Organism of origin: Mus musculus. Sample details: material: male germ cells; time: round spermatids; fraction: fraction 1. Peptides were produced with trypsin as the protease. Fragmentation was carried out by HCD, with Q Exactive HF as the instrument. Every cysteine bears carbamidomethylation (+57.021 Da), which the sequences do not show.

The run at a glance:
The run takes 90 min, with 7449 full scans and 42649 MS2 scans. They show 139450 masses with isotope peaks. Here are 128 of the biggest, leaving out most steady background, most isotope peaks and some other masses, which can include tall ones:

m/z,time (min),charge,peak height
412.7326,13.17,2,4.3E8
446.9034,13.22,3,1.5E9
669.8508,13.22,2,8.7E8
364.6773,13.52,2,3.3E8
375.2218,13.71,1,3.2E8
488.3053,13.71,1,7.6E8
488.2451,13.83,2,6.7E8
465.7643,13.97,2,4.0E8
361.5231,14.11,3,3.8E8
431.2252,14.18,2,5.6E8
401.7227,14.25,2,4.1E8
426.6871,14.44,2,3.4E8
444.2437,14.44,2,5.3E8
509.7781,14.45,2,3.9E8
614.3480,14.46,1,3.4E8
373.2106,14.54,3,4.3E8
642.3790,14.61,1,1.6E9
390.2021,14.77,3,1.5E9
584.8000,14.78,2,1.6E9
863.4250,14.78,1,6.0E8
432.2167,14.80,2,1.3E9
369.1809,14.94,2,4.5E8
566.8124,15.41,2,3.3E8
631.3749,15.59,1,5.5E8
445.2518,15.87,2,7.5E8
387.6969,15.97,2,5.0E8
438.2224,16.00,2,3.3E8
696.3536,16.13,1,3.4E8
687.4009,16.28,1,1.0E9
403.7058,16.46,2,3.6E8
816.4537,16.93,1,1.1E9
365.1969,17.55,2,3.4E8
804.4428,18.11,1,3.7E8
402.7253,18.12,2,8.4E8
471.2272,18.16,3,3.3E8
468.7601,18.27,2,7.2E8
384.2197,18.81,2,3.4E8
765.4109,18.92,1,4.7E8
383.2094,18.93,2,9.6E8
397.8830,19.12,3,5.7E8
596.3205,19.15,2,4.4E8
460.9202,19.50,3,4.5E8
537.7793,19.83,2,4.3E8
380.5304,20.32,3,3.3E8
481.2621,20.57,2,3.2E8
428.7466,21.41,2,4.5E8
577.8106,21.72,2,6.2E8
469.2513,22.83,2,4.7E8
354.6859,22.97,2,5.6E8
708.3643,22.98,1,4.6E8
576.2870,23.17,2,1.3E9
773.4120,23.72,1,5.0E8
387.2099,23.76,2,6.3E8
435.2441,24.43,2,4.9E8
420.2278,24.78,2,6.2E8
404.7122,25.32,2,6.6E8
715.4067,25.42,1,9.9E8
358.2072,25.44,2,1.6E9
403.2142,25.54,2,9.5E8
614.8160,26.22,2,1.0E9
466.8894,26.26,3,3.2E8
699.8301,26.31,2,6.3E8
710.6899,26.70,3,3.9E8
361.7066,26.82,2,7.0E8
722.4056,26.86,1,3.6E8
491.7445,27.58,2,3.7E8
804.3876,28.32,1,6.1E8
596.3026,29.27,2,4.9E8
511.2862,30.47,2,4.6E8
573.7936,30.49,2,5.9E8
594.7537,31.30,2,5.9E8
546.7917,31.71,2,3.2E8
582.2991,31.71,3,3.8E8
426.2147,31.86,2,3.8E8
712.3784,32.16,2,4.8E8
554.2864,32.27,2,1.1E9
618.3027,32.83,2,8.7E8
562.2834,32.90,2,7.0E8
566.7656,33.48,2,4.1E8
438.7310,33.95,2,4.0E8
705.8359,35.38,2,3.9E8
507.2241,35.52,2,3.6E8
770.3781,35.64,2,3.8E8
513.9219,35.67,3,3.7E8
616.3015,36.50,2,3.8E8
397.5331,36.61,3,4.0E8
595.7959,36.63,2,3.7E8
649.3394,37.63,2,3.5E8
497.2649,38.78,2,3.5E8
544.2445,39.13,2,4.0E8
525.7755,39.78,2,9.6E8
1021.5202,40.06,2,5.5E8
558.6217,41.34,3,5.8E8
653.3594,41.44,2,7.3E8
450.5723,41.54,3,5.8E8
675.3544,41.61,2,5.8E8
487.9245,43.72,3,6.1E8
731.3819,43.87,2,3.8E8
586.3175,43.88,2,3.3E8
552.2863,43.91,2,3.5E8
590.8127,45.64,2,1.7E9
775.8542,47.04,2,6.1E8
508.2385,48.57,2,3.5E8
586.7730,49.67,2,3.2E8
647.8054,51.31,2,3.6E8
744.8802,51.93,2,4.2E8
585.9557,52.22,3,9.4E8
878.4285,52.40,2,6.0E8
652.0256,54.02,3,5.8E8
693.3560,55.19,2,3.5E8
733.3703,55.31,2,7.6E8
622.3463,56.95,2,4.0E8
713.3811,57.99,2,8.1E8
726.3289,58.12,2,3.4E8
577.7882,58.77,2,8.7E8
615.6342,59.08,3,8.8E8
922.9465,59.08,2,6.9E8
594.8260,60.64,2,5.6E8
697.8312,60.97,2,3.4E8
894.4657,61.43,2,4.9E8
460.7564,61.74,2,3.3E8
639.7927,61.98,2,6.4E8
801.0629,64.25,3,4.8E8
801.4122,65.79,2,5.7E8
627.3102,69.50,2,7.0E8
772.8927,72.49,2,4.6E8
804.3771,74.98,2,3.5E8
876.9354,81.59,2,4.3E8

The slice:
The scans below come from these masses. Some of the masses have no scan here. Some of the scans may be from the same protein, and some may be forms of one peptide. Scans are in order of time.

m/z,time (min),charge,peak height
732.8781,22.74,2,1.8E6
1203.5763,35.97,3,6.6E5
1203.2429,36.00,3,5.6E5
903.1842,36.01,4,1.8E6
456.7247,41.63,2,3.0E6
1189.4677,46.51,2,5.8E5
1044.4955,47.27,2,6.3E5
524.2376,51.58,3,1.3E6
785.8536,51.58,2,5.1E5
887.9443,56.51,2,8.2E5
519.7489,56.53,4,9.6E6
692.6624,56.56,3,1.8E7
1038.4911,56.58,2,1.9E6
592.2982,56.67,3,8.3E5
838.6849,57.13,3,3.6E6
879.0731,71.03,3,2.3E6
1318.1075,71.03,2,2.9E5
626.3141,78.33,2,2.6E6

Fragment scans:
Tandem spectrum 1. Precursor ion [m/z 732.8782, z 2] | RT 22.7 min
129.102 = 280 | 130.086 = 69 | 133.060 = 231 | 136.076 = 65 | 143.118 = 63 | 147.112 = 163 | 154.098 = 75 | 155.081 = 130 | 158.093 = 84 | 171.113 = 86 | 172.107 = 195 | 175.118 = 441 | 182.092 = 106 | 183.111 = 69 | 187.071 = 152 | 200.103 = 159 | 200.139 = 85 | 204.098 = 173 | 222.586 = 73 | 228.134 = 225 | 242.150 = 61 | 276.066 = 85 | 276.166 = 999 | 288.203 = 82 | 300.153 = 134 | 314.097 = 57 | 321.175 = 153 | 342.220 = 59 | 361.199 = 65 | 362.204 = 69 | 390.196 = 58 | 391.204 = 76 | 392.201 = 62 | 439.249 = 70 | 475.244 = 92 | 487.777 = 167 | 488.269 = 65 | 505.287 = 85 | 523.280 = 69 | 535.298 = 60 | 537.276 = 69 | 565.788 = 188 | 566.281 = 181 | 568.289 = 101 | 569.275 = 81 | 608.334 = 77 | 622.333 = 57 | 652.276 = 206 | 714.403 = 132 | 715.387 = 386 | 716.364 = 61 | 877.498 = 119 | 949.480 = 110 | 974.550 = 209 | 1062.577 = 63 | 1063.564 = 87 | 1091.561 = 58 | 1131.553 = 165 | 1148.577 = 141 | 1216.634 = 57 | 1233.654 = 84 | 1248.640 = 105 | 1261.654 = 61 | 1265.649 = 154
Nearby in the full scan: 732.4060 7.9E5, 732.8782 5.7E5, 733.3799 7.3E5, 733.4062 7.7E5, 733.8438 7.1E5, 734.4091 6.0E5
Candidates, best first:
1. QAPVRPEQGQGLAN | 0.80
2. anything else | 0.20
From: RIKEN cDNA 4930544G11 gene (4930544G11Rik, Q9CR99), if the peptide is right
Fragment ions: 133.060 = y1, 172.107 = a2, 182.092 = b2-H2O, 187.071 = y2-NH3, 200.103 = b2, 204.098 = y2, 242.150 = int. GLA, 300.153 = y3-NH3, 535.298 = b5-NH3, 537.276 = b10-H2O++, 565.788 = b11-H2O++, 566.281 = b11-NH3++, 622.333 = b12-H2O++, 1063.564 = a10, 1091.561 = b10, 1131.553 = b11-NH3, 1148.577 = b11, 1248.640 = y12-NH3, 1261.654 = b12, 1265.649 = y12

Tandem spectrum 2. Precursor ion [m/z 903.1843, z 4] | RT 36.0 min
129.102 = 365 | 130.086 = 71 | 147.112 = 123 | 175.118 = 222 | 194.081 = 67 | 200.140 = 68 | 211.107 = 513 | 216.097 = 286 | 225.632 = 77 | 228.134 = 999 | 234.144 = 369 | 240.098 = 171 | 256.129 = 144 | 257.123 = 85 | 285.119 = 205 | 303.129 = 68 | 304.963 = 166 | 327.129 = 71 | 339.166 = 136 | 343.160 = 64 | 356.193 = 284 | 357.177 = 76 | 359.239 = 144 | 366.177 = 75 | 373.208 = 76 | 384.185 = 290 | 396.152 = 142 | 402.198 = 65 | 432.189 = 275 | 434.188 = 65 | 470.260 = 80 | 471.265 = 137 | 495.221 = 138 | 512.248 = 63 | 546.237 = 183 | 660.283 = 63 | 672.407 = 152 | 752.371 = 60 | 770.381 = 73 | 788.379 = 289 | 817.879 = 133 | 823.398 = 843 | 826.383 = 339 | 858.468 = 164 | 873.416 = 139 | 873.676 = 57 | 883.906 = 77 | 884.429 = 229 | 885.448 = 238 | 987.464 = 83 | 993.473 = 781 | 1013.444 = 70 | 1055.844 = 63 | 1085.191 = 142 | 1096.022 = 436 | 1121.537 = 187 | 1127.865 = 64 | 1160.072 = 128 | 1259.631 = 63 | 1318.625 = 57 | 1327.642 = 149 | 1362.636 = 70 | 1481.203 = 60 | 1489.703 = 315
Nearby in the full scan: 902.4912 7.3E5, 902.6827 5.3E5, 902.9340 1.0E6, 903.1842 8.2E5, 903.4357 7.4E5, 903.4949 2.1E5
Candidates, best first:
1. VQQSSVPSASTSEKPVLDDQRPSASCSQSSLESK isolated at M+3 | 0.90
From: Leucine-rich repeat-containing protein 71 (Lrrc71, Q9D3W5)
Fragment ions: 129.102 = y1-H2O, 130.086 = y1-NH3, 147.112 = y1, 200.140 = a2, 211.107 = b2-NH3, 216.097 = int. QS, 228.134 = b2, 234.144 = y2, 256.129 = int. PSA, 257.123 = int. QQ, 285.119 = int. QSS-H2O, 303.129 = int. QSS, 339.166 = b3-NH3, 343.160 = int. PSAS, 356.193 = b3, 402.198 = int. QSSV, 512.248 = b5-H2O, 817.879 = y15-NH3++, 826.383 = y15++, 883.906 = y16++, 993.473 = y28+++, 1096.022 = y20++, 1160.072 = y21++, 1318.625 = y24++, 1362.636 = b26-H2O++, 1481.203 = y28-NH3++, 1489.703 = y28++

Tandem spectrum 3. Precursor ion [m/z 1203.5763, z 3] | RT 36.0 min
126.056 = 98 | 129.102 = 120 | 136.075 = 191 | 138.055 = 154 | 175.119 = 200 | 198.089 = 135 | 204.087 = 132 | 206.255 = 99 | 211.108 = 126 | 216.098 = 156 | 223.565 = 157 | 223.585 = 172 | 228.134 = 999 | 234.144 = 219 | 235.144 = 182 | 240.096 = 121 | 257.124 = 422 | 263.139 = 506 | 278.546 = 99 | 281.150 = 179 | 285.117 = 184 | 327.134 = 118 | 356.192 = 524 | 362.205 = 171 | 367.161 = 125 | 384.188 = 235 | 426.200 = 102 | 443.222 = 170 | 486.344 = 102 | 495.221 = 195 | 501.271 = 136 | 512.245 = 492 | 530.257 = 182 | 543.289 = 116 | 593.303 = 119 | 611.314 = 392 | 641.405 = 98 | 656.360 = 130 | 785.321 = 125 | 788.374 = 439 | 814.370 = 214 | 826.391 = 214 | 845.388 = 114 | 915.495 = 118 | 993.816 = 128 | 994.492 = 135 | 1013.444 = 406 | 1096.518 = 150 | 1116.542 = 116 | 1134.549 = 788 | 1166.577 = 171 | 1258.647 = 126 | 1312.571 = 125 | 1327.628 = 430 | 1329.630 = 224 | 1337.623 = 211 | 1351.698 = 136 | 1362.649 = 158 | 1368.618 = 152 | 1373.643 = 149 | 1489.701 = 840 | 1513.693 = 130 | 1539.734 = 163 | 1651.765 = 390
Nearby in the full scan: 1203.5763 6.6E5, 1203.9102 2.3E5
Candidates, best first:
1. VQQSSVPSASTSEKPVLDDQRPSASCSQSSLESK isolated at M+2 | 0.60
2. anything else | 0.40
From: Leucine-rich repeat-containing protein 71 (Lrrc71, Q9D3W5), if the peptide is right
Fragment ions: 129.102 = y1-H2O, 211.108 = b2-NH3, 228.134 = b2, 234.144 = y2, 356.192 = b3, 426.200 = b4-NH3, 443.222 = b4, 512.245 = b5-H2O, 530.257 = b5, 611.314 = b6-H2O, 826.391 = y15++, 1362.649 = b26-H2O++, 1489.701 = y28++, 1651.765 = y15

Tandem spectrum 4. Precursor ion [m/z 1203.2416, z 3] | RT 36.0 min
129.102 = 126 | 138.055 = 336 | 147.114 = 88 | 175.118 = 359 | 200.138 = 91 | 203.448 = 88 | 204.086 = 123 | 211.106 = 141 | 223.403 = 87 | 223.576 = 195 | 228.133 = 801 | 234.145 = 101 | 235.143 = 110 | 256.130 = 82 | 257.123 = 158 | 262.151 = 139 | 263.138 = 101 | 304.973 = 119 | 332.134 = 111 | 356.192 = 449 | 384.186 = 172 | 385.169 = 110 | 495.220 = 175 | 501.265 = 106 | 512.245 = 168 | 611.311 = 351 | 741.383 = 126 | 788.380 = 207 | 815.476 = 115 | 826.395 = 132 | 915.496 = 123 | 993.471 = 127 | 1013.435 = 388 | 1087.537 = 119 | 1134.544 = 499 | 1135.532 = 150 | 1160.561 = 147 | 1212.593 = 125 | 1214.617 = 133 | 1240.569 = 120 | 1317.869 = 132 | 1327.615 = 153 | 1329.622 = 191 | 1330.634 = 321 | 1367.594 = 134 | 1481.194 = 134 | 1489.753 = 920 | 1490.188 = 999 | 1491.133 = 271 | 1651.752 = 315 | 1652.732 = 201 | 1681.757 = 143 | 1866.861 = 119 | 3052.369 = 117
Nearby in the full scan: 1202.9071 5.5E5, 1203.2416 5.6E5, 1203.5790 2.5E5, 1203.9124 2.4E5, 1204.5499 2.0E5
Candidates, best first:
1. VQQSSVPSASTSEKPVLDDQRPSASCSQSSLESK isolated at M+1 | 0.45
2. VQQSSVPSASTSEKPVLDDQ(deam)RPSASCSQSSLESK | 0.05
3. anything else | 0.50
From: Leucine-rich repeat-containing protein 71 (Lrrc71, Q9D3W5), if the peptide is right
Fragment ions (first sequence): 129.102 = y1-H2O, 147.114 = y1, 200.138 = a2, 211.106 = b2-NH3, 228.133 = b2, 234.145 = y2, 256.130 = int. PSA, 356.192 = b3, 512.245 = b5-H2O, 611.311 = b6-H2O, 826.395 = y15++, 1160.561 = b22-NH3++, 1212.593 = b23++, 1367.594 = y13, 1481.194 = y28-NH3++, 1651.752 = y15, 1681.757 = y32-NH3++

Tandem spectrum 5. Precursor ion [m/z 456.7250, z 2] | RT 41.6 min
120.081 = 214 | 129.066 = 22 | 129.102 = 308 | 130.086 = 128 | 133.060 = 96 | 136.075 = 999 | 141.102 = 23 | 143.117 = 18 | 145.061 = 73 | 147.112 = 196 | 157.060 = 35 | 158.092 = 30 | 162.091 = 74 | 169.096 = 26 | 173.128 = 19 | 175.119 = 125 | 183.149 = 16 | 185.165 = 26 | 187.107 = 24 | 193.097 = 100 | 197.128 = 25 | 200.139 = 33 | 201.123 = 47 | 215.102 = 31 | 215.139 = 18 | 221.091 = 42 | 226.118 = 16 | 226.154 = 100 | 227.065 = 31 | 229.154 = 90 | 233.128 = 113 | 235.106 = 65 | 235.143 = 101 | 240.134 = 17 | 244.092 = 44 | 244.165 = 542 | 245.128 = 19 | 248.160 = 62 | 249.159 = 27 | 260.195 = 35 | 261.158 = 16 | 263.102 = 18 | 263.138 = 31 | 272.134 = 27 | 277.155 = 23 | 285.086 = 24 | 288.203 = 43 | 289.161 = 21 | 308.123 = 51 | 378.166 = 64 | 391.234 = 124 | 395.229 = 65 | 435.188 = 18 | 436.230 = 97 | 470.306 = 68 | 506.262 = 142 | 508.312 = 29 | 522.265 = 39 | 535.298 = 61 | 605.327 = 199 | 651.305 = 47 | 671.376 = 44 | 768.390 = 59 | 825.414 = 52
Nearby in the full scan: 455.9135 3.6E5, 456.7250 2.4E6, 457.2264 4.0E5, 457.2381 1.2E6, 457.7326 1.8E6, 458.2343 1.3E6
Candidates, best first:
1. SGYVDFPK | 0.99
From: Leucine-rich repeat-containing protein 71 (Lrrc71, Q9D3W5)
Fragment ions: 120.081 = Imm-F, 129.102 = y1-H2O, 130.086 = y1-NH3, 136.075 = Imm-Y, 145.061 = b2, 147.112 = y1, 187.107 = int. VD-CO, 193.097 = int. GY-CO, 215.102 = int. VD, 221.091 = int. GY, 226.154 = y2-H2O, 235.106 = int. DF-CO, 235.143 = int. YV-CO, 244.165 = y2, 245.128 = int. FP, 263.102 = int. DF, 263.138 = int. YV, 308.123 = b3, 378.166 = int. YVD, 391.234 = y3, 435.188 = int. GYVD, 506.262 = y4, 605.327 = y5, 768.390 = y6, 825.414 = y7

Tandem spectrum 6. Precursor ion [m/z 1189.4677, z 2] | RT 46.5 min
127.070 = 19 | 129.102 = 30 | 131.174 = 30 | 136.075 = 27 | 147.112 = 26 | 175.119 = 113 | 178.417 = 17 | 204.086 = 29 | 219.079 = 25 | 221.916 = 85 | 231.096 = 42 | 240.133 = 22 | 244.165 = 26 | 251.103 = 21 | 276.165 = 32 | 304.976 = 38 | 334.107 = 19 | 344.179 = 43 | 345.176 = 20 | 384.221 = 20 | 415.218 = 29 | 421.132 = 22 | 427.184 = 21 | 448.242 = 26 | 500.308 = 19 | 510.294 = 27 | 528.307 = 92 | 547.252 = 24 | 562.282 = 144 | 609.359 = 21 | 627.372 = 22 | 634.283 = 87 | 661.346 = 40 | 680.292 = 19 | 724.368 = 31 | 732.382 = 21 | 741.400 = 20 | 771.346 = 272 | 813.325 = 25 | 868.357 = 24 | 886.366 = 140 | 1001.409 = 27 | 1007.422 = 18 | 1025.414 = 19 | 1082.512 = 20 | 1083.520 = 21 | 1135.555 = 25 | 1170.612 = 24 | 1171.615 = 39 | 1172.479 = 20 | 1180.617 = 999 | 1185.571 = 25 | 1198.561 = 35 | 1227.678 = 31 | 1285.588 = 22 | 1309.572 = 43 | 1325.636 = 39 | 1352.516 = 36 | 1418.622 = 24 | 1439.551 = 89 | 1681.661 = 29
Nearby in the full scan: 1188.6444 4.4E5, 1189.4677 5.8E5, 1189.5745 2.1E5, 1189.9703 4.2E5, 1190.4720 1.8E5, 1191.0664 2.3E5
Candidates, best first:
1. SMDSYLNQSYGMDN(deam)HSGGGGGSR | 0.99
From: DBIRD complex subunit ZNF326 (Znf326, O88291)
Fragment ions: 136.075 = Imm-Y, 175.119 = y1, 219.079 = b2, 334.107 = b3, 421.132 = b4, 547.252 = y7, 634.283 = y8, 771.346 = y9, 868.357 = y10-H2O, 886.366 = y10, 1001.409 = y11, 1172.479 = b10-NH3, 1352.516 = y14, 1439.551 = y15, 1681.661 = y17

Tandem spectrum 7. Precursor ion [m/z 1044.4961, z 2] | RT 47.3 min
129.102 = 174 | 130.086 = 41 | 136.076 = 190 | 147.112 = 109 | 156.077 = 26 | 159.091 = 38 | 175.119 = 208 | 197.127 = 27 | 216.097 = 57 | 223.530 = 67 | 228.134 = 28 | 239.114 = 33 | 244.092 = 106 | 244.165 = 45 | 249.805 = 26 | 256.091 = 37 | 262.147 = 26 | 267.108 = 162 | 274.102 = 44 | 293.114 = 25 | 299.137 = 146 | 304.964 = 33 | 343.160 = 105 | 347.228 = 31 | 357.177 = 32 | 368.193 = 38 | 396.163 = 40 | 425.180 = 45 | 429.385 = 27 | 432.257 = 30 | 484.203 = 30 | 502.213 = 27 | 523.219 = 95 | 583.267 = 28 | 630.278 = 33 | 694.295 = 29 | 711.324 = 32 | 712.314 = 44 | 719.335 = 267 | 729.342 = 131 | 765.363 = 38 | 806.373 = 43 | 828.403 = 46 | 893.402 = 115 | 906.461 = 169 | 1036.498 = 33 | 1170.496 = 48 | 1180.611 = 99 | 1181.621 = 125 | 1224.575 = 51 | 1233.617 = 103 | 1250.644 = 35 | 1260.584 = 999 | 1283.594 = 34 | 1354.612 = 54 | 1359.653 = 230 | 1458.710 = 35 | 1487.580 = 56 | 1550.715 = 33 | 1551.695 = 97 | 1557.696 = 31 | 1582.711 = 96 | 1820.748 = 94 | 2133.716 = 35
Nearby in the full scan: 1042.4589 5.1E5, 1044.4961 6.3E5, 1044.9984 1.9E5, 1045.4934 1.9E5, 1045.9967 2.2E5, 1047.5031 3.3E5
Candidates, best first:
1. GSEIDQVVPAAQSSPVSCEK | 0.99
From: Ubiquitin carboxyl-terminal hydrolase 1 (Usp1, Q8BJQ2)
Fragment ions: 129.102 = y1-H2O, 130.086 = y1-NH3, 147.112 = y1, 197.127 = int. VP, 216.097 = int. QS, 228.134 = int. QV, 244.092 = int. DQ, 256.091 = b3-H2O, 274.102 = b3, 343.160 = int. DQV, 357.177 = int. IDQ, 368.193 = int. PAAQ, 484.203 = b5-H2O, 502.213 = b5, 523.219 = y4, 630.278 = b6, 711.324 = b7-H2O, 712.314 = b7-NH3, 719.335 = y6, 729.342 = b7, 806.373 = y7, 828.403 = b8, 893.402 = y8, 1260.584 = y12, 1359.653 = y13, 1458.710 = y14

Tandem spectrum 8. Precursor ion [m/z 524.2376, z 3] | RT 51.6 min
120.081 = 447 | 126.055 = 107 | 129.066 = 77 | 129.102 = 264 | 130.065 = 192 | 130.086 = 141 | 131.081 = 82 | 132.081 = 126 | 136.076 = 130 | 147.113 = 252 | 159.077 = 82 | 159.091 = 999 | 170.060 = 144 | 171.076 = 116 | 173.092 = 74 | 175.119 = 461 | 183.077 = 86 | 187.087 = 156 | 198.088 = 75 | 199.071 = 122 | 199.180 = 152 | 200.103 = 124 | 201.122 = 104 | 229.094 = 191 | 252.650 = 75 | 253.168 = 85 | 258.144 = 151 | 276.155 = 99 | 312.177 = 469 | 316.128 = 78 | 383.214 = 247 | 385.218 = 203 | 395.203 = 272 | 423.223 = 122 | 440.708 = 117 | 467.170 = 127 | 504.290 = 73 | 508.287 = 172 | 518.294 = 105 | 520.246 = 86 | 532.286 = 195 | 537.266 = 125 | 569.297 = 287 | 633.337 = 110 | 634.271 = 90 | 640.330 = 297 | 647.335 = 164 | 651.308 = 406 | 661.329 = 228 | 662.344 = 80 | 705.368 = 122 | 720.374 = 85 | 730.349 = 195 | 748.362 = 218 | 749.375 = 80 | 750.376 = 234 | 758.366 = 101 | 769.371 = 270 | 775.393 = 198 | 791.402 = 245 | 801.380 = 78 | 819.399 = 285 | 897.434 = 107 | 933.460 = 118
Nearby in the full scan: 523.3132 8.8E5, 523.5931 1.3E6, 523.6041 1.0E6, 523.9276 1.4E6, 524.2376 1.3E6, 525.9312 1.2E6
Candidates, best first:
1. ESWEAAQEAWAHR | 0.99
From: Ecto-ADP-ribosyltransferase 5 (Art5, P70352)
Fragment ions: 159.091 = Imm-W, 175.119 = y1, 199.071 = b2-H2O, 312.177 = y2, 383.214 = y3, 440.708 = y7-NH3++, 569.297 = y4, 640.330 = y5, 769.371 = y6, 897.434 = y7

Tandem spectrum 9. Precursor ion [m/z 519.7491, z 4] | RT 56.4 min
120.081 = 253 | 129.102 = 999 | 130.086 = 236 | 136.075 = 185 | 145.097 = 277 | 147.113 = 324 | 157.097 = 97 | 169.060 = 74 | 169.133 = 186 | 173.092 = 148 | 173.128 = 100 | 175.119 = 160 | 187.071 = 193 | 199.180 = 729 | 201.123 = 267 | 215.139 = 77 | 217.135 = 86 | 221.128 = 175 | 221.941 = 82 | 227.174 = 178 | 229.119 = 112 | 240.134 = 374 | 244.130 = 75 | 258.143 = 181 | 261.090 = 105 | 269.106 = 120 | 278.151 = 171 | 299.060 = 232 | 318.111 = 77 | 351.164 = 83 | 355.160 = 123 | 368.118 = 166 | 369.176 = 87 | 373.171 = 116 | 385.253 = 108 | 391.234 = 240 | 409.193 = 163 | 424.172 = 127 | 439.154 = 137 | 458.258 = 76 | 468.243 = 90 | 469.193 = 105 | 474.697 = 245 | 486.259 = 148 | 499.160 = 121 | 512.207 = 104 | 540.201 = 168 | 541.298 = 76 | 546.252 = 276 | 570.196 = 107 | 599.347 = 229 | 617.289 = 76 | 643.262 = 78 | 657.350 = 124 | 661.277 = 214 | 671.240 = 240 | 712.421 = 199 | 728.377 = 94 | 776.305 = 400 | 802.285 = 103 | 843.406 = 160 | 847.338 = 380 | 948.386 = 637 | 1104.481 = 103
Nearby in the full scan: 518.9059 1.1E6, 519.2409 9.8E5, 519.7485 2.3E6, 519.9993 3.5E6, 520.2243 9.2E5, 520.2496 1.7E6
Candidates, best first:
1. IIEKDIMEGVTADDHMMK | 0.99
From: DBIRD complex subunit ZNF326 (Znf326, O88291)
Fragment ions: 129.102 = y1-H2O, 130.086 = y1-NH3, 147.113 = y1, 199.180 = a2, 227.174 = b2, 240.134 = int. GVT-H2O, 258.143 = int. GVT, 278.151 = y2, 318.111 = int. MEG, 355.160 = int. EKD-H2O, 368.118 = int. DDH, 373.171 = int. EKD, 409.193 = y3, 424.172 = y7++, 439.154 = int. ADDH, 474.697 = y8++, 499.160 = int. DDHM, 546.252 = y4, 599.347 = b5, 643.262 = y5-H2O, 661.277 = y5, 712.421 = b6, 776.305 = y6, 847.338 = y7, 948.386 = y8, 1104.481 = y10

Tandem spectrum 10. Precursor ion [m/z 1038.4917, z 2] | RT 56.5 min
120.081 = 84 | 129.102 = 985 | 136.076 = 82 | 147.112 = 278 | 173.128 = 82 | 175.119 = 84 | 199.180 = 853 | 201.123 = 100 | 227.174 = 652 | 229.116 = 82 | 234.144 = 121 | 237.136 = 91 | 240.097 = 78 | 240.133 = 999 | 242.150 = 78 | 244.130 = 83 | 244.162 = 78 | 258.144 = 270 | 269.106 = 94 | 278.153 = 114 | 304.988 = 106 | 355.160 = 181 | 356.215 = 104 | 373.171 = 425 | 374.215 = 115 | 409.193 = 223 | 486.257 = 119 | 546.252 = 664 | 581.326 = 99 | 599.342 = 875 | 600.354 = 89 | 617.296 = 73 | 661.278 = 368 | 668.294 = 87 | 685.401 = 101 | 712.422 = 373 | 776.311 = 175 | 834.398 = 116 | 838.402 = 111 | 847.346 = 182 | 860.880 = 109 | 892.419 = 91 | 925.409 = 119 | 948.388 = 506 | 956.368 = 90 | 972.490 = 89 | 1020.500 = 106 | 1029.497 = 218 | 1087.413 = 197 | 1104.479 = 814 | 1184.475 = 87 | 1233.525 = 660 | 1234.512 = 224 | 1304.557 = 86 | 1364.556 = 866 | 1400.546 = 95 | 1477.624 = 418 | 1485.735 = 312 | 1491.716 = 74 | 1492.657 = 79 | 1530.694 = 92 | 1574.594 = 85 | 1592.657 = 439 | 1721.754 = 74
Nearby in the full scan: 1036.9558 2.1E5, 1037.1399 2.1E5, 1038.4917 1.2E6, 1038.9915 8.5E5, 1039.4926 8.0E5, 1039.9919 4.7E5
The same neutral mass as scan 9, in a different charge state and at about the same time. Shared peaks include scan 9's y2, y3, y4, y5, y6, y7, y8 and y10.
Candidates, best first:
1. IIEKDIMEGVTADDHMMK | 0.99
From: DBIRD complex subunit ZNF326 (Znf326, O88291)
Fragment ions: 129.102 = y1-H2O, 147.112 = y1, 173.128 = int. VT-CO, 199.180 = a2, 201.123 = int. VT, 227.174 = b2, 229.116 = int. DI, 240.133 = int. EK-H2O, 244.130 = int. KD, 258.144 = int. EK, 269.106 = int. HM, 278.153 = y2, 355.160 = int. EKD-H2O, 356.215 = b3, 373.171 = int. EKD, 409.193 = y3, 486.257 = int. IEKD, 546.252 = y4, 581.326 = b5-H2O, 599.342 = b5, 661.278 = y5, 712.422 = b6, 776.311 = y6, 834.398 = b15++, 847.346 = y7, 860.880 = y15++, 925.409 = y16++, 948.388 = y8, 972.490 = b8, 1029.497 = precursor-H2O++, 1104.479 = y10, 1233.525 = y11, 1364.556 = y12, 1477.624 = y13, 1592.657 = y14

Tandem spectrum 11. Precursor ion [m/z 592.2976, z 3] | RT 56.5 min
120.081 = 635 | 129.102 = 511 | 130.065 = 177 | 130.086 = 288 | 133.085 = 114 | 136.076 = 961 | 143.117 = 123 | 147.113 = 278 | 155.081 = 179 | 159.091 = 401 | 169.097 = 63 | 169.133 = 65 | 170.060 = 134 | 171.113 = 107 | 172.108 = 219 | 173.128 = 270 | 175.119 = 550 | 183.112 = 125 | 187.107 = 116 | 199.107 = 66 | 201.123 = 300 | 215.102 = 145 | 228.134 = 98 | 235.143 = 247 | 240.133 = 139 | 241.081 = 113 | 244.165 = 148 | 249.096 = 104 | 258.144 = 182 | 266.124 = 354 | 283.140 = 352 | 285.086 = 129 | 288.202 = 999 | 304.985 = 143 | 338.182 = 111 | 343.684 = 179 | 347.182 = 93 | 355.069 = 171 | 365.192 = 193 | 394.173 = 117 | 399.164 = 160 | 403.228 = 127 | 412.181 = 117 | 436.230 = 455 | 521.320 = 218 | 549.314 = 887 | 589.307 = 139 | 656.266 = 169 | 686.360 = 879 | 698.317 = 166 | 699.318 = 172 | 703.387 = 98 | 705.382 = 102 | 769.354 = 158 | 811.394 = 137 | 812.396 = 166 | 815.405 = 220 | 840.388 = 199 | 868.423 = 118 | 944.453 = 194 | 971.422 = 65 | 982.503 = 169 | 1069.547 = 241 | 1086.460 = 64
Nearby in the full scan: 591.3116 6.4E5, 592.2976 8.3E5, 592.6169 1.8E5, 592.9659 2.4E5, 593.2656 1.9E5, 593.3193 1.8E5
Candidates, best first:
1. HQVALPGQEEPWDIR | 0.99
From: Ubiquitin-related modifier 1 (Urm1, Q9D2P4)
Fragment ions: 159.091 = Imm-W, 175.119 = y1, 249.096 = b2-NH3, 266.124 = b2, 283.140 = int. PGQ, 288.202 = y2, 343.684 = y5++, 347.182 = b3-H2O, 365.192 = b3, 399.164 = int. PWD, 403.228 = y3, 412.181 = int. PGQE, 436.230 = b4, 521.320 = a5, 549.314 = b5, 589.307 = y4, 686.360 = y5, 703.387 = b7, 815.405 = y6, 944.453 = y7

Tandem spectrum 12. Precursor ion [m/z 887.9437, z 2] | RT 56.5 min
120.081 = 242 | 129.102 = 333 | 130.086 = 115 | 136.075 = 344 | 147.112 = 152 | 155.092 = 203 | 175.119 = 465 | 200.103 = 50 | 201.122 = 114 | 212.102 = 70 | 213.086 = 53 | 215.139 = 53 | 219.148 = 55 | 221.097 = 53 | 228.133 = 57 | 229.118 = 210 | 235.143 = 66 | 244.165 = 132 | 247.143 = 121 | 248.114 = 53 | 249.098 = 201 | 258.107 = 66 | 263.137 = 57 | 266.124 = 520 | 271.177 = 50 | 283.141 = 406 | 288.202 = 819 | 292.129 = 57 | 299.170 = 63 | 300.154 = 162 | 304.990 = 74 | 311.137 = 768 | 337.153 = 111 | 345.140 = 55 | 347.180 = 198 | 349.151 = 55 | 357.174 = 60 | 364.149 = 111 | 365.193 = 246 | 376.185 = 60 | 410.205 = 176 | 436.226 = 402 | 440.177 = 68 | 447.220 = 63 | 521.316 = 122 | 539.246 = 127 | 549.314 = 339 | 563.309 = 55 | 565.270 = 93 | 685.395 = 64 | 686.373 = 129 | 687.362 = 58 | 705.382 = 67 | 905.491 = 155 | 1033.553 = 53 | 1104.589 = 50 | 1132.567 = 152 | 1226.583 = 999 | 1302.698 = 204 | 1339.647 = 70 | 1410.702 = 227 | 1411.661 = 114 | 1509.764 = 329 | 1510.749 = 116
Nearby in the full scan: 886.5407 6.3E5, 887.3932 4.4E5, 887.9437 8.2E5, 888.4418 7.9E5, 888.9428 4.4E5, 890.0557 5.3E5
The same neutral mass as scan 11, in a different charge state and at about the same time. Recurring here: that scan's b2, b3, b4, b5, y1, y2 and y5.
Candidates, best first:
1. HQVALPGQEEPWDIR | 0.99
From: Ubiquitin-related modifier 1 (Urm1, Q9D2P4)
Fragment ions: 175.119 = y1, 201.122 = int. DI-CO, 228.133 = int. QV, 229.118 = int. DI, 248.114 = b2-H2O, 249.098 = b2-NH3, 258.107 = int. QE, 266.124 = b2, 271.177 = y2-NH3, 283.141 = int. PGQ, 288.202 = y2, 299.170 = int. QVA, 347.180 = b3-H2O, 365.193 = b3, 436.226 = b4, 521.316 = a5, 549.314 = b5, 565.270 = y9++, 686.373 = y5, 1226.583 = y10, 1339.647 = y11, 1410.702 = y12, 1509.764 = y13

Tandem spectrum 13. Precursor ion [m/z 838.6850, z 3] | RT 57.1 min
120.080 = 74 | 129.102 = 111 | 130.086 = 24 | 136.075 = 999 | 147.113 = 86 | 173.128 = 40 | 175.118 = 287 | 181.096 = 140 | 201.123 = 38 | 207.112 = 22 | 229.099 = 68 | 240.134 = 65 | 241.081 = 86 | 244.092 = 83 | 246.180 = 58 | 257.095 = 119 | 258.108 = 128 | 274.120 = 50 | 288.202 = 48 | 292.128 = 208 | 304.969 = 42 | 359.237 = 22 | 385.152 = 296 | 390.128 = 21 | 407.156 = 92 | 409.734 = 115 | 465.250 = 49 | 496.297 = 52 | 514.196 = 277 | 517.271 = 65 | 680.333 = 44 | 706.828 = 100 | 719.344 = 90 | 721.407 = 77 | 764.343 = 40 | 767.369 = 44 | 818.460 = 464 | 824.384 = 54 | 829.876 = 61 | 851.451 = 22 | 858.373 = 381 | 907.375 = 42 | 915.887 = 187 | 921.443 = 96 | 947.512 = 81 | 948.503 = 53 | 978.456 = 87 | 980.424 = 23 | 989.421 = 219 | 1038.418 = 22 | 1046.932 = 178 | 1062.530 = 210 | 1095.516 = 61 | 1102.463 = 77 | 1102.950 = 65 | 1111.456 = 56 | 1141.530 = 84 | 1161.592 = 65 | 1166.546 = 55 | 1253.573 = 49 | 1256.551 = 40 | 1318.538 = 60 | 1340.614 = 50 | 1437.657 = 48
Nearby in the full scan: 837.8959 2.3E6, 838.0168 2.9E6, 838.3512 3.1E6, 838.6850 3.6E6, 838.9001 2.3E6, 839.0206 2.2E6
Candidates, best first:
1. GAYQDFN(deam)GMDRDYGPGSYGGLDR isolated at M+2 | 0.90
From: DBIRD complex subunit ZNF326 (Znf326, O88291)
Fragment ions: 120.080 = Imm-F, 136.075 = Imm-Y, 175.118 = y1, 244.092 = int. QD, 274.120 = b3-H2O, 292.128 = b3, 407.156 = int. YQD, 517.271 = y5, 680.333 = y6, 706.828 = y13++, 764.343 = y14++, 767.369 = y7, 824.384 = y8, 858.373 = y16++, 907.375 = y17-NH3++, 915.887 = y17++, 921.443 = y9, 978.456 = y10, 980.424 = y18-H2O++, 989.421 = y18++, 1038.418 = y19-NH3++, 1046.932 = y19++, 1102.463 = y20-NH3++, 1102.950 = b21-H2O++, 1141.530 = y11, 1256.551 = y12

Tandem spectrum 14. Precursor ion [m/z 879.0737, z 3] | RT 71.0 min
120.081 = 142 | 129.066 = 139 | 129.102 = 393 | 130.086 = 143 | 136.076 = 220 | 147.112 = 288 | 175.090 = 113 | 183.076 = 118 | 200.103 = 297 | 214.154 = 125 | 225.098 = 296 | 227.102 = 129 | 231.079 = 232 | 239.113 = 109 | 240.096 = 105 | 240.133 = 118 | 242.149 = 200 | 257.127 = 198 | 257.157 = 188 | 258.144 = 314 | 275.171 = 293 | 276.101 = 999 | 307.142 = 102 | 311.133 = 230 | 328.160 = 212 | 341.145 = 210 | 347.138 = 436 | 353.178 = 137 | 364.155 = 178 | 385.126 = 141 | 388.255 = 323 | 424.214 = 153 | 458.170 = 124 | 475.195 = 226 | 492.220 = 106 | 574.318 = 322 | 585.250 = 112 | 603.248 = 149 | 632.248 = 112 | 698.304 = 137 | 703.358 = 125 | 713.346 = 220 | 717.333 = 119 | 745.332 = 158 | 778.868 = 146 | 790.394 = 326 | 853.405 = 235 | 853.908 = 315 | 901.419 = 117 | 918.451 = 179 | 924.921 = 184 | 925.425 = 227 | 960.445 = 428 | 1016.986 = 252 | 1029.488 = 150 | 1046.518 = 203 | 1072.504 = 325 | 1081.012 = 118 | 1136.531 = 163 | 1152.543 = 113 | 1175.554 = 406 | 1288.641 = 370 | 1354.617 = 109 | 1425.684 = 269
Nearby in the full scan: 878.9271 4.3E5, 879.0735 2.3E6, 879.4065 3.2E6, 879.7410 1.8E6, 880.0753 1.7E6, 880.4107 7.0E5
Candidates, best first:
1. SGMAQQIAYEMHLEQQSEGELQK | 0.99
From: Ral GTPase-activating protein subunit beta (Ralgapb, Q8BQZ4)
Fragment ions: 129.102 = y1-H2O, 130.086 = y1-NH3, 136.076 = Imm-Y, 147.112 = y1, 200.103 = int. AQ, 214.154 = int. QI-CO, 242.149 = int. QI, 258.144 = y2-NH3, 275.171 = y2, 276.101 = b3, 328.160 = int. AQQ, 347.138 = b4, 388.255 = y3, 458.170 = b5-NH3, 475.195 = b5, 574.318 = y5, 585.250 = b6-H2O, 603.248 = b6, 703.358 = y6, 713.346 = y12++, 778.868 = y13++, 790.394 = y7, 901.419 = y8-NH3, 918.451 = y8, 924.921 = y15++, 925.425 = y15++ 13C, 960.445 = y16++, 1016.986 = y17++, 1029.488 = y9-NH3, 1046.518 = y9, 1072.504 = y18-NH3++, 1081.012 = y18++, 1136.531 = y19-NH3++, 1175.554 = y10, 1288.641 = y11, 1425.684 = y12

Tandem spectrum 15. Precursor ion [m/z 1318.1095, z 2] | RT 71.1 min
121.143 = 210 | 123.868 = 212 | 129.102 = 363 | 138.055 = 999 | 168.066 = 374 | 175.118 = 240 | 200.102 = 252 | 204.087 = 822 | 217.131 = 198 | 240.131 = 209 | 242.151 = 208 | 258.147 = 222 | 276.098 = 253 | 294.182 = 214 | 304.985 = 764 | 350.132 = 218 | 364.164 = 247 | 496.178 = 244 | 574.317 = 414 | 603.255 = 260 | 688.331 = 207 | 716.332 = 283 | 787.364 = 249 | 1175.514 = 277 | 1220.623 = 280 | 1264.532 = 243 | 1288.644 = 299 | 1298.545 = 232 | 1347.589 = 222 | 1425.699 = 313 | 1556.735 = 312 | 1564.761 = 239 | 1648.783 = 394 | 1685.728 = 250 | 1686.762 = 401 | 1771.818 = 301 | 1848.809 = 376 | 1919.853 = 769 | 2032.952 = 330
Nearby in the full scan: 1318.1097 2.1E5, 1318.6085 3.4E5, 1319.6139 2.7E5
The same neutral mass as scan 14, in a different charge state and at about the same time. The peaks in common include that scan's b3, b6, y5, y11 and y12.
Candidates, best first:
1. SGMAQQIAYEMHLEQQSEGELQK | 0.90
From: Ral GTPase-activating protein subunit beta (Ralgapb, Q8BQZ4)
Fragment ions: 129.102 = y1-H2O, 258.147 = y2-NH3, 276.098 = b3, 574.317 = y5, 603.255 = b6, 716.332 = b7, 787.364 = b8, 1288.644 = y11, 1347.589 = b12, 1425.699 = y12, 1556.735 = y13, 1848.809 = y15, 1919.853 = y16, 2032.952 = y17

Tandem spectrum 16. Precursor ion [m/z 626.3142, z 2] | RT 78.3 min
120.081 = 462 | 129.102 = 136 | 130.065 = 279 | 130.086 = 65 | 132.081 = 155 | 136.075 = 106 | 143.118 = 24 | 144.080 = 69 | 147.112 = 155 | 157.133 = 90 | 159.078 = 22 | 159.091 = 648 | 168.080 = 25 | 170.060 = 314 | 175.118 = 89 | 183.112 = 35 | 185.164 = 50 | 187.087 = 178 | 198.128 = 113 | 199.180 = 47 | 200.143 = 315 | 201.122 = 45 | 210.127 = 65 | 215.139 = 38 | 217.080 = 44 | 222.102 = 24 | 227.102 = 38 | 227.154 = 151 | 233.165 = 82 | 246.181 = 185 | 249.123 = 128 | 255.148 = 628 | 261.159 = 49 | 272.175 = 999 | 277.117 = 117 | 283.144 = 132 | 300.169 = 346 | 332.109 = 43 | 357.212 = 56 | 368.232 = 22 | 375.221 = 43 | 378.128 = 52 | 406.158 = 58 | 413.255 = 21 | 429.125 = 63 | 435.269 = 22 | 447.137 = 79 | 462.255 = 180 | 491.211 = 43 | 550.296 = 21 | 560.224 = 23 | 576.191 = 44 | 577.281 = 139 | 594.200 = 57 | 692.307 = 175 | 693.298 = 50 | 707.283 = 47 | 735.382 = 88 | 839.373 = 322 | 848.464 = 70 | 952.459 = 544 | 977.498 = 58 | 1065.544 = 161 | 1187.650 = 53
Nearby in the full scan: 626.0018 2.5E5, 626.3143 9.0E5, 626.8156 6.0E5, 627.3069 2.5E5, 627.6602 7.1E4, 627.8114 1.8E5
Candidates, best first:
1. WLLFDDSEVK | 0.99
From: Ubiquitin carboxyl-terminal hydrolase 1 (Usp1, Q8BJQ2)
Fragment ions: 120.081 = Imm-F, 129.102 = y1-H2O, 130.086 = y1-NH3, 147.112 = y1, 159.091 = Imm-W, 217.080 = int. SE, 233.165 = int. LF-CO, 246.181 = y2, 261.159 = int. LF, 272.175 = a2, 300.169 = b2, 332.109 = int. DSE, 357.212 = y3-H2O, 375.221 = y3, 378.128 = int. FDD, 413.255 = b3, 447.137 = int. DDSE, 462.255 = y4, 491.211 = int. LFDD, 577.281 = y5, 692.307 = y6, 839.373 = y7, 952.459 = y8, 1065.544 = y9

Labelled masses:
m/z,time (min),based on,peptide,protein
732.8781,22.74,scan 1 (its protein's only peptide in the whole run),QAPVRPEQGQGLAN (uncertain),"RIKEN cDNA 4930544G11 gene (Q9CR99), if the peptide is right (rests on one peptide)"
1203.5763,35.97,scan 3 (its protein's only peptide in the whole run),VQQSSVPSASTSEKPVLDDQRPSASCSQSSLESK isolated at M+2 (uncertain),"Lrrc71, if the peptide is right (rests on one peptide)"
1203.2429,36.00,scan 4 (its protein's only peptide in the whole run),VQQSSVPSASTSEKPVLDDQRPSASCSQSSLESK isolated at M+1 (only a guess),"Lrrc71, if the peptide is right (rests on one peptide)"
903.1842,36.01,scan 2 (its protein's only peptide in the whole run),VQQSSVPSASTSEKPVLDDQRPSASCSQSSLESK isolated at M+3,Lrrc71 (rests on one peptide)
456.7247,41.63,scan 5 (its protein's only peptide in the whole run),SGYVDFPK,Lrrc71 (rests on one peptide)
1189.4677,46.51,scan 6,SMDSYLNQSYGMDN(deam)HSGGGGGSR,Znf326
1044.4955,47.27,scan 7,GSEIDQVVPAAQSSPVSCEK,Usp1
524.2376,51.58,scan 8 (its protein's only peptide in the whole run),ESWEAAQEAWAHR,Art5 (rests on one peptide)
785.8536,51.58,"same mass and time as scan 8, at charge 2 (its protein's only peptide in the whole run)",ESWEAAQEAWAHR,Art5 (rests on one peptide)
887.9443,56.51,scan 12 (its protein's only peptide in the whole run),HQVALPGQEEPWDIR,Urm1 (rests on one peptide)
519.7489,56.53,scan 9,IIEKDIMEGVTADDHMMK,Znf326
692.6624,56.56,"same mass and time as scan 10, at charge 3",IIEKDIMEGVTADDHMMK,Znf326
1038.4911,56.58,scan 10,IIEKDIMEGVTADDHMMK,Znf326
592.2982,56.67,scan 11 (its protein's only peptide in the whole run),HQVALPGQEEPWDIR,Urm1 (rests on one peptide)
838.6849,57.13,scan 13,GAYQDFN(deam)GMDRDYGPGSYGGLDR isolated at M+2,Znf326
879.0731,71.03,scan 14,SGMAQQIAYEMHLEQQSEGELQK,Ralgapb
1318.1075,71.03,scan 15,SGMAQQIAYEMHLEQQSEGELQK,Ralgapb
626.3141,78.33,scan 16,WLLFDDSEVK,Usp1

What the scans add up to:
- Scans 2 and 5: 2 peptides of Leucine-rich repeat-containing protein 71 (Lrrc71, Q9D3W5). These scans cover residues 73-80 and 87-120 of its 558 residues. Scans 3 and 4 may belong here too.
- Scans 6, 9, 10 and 13: 3 peptides of DBIRD complex subunit ZNF326 (Znf326, O88291). These scans cover residues 14-36, 48-70 and 384-401 of its 580 residues.
- Scans 7 and 16: 2 peptides of Ubiquitin carboxyl-terminal hydrolase 1 (Usp1, Q8BJQ2). These scans cover residues 54-73 and 746-755 of its 784 residues.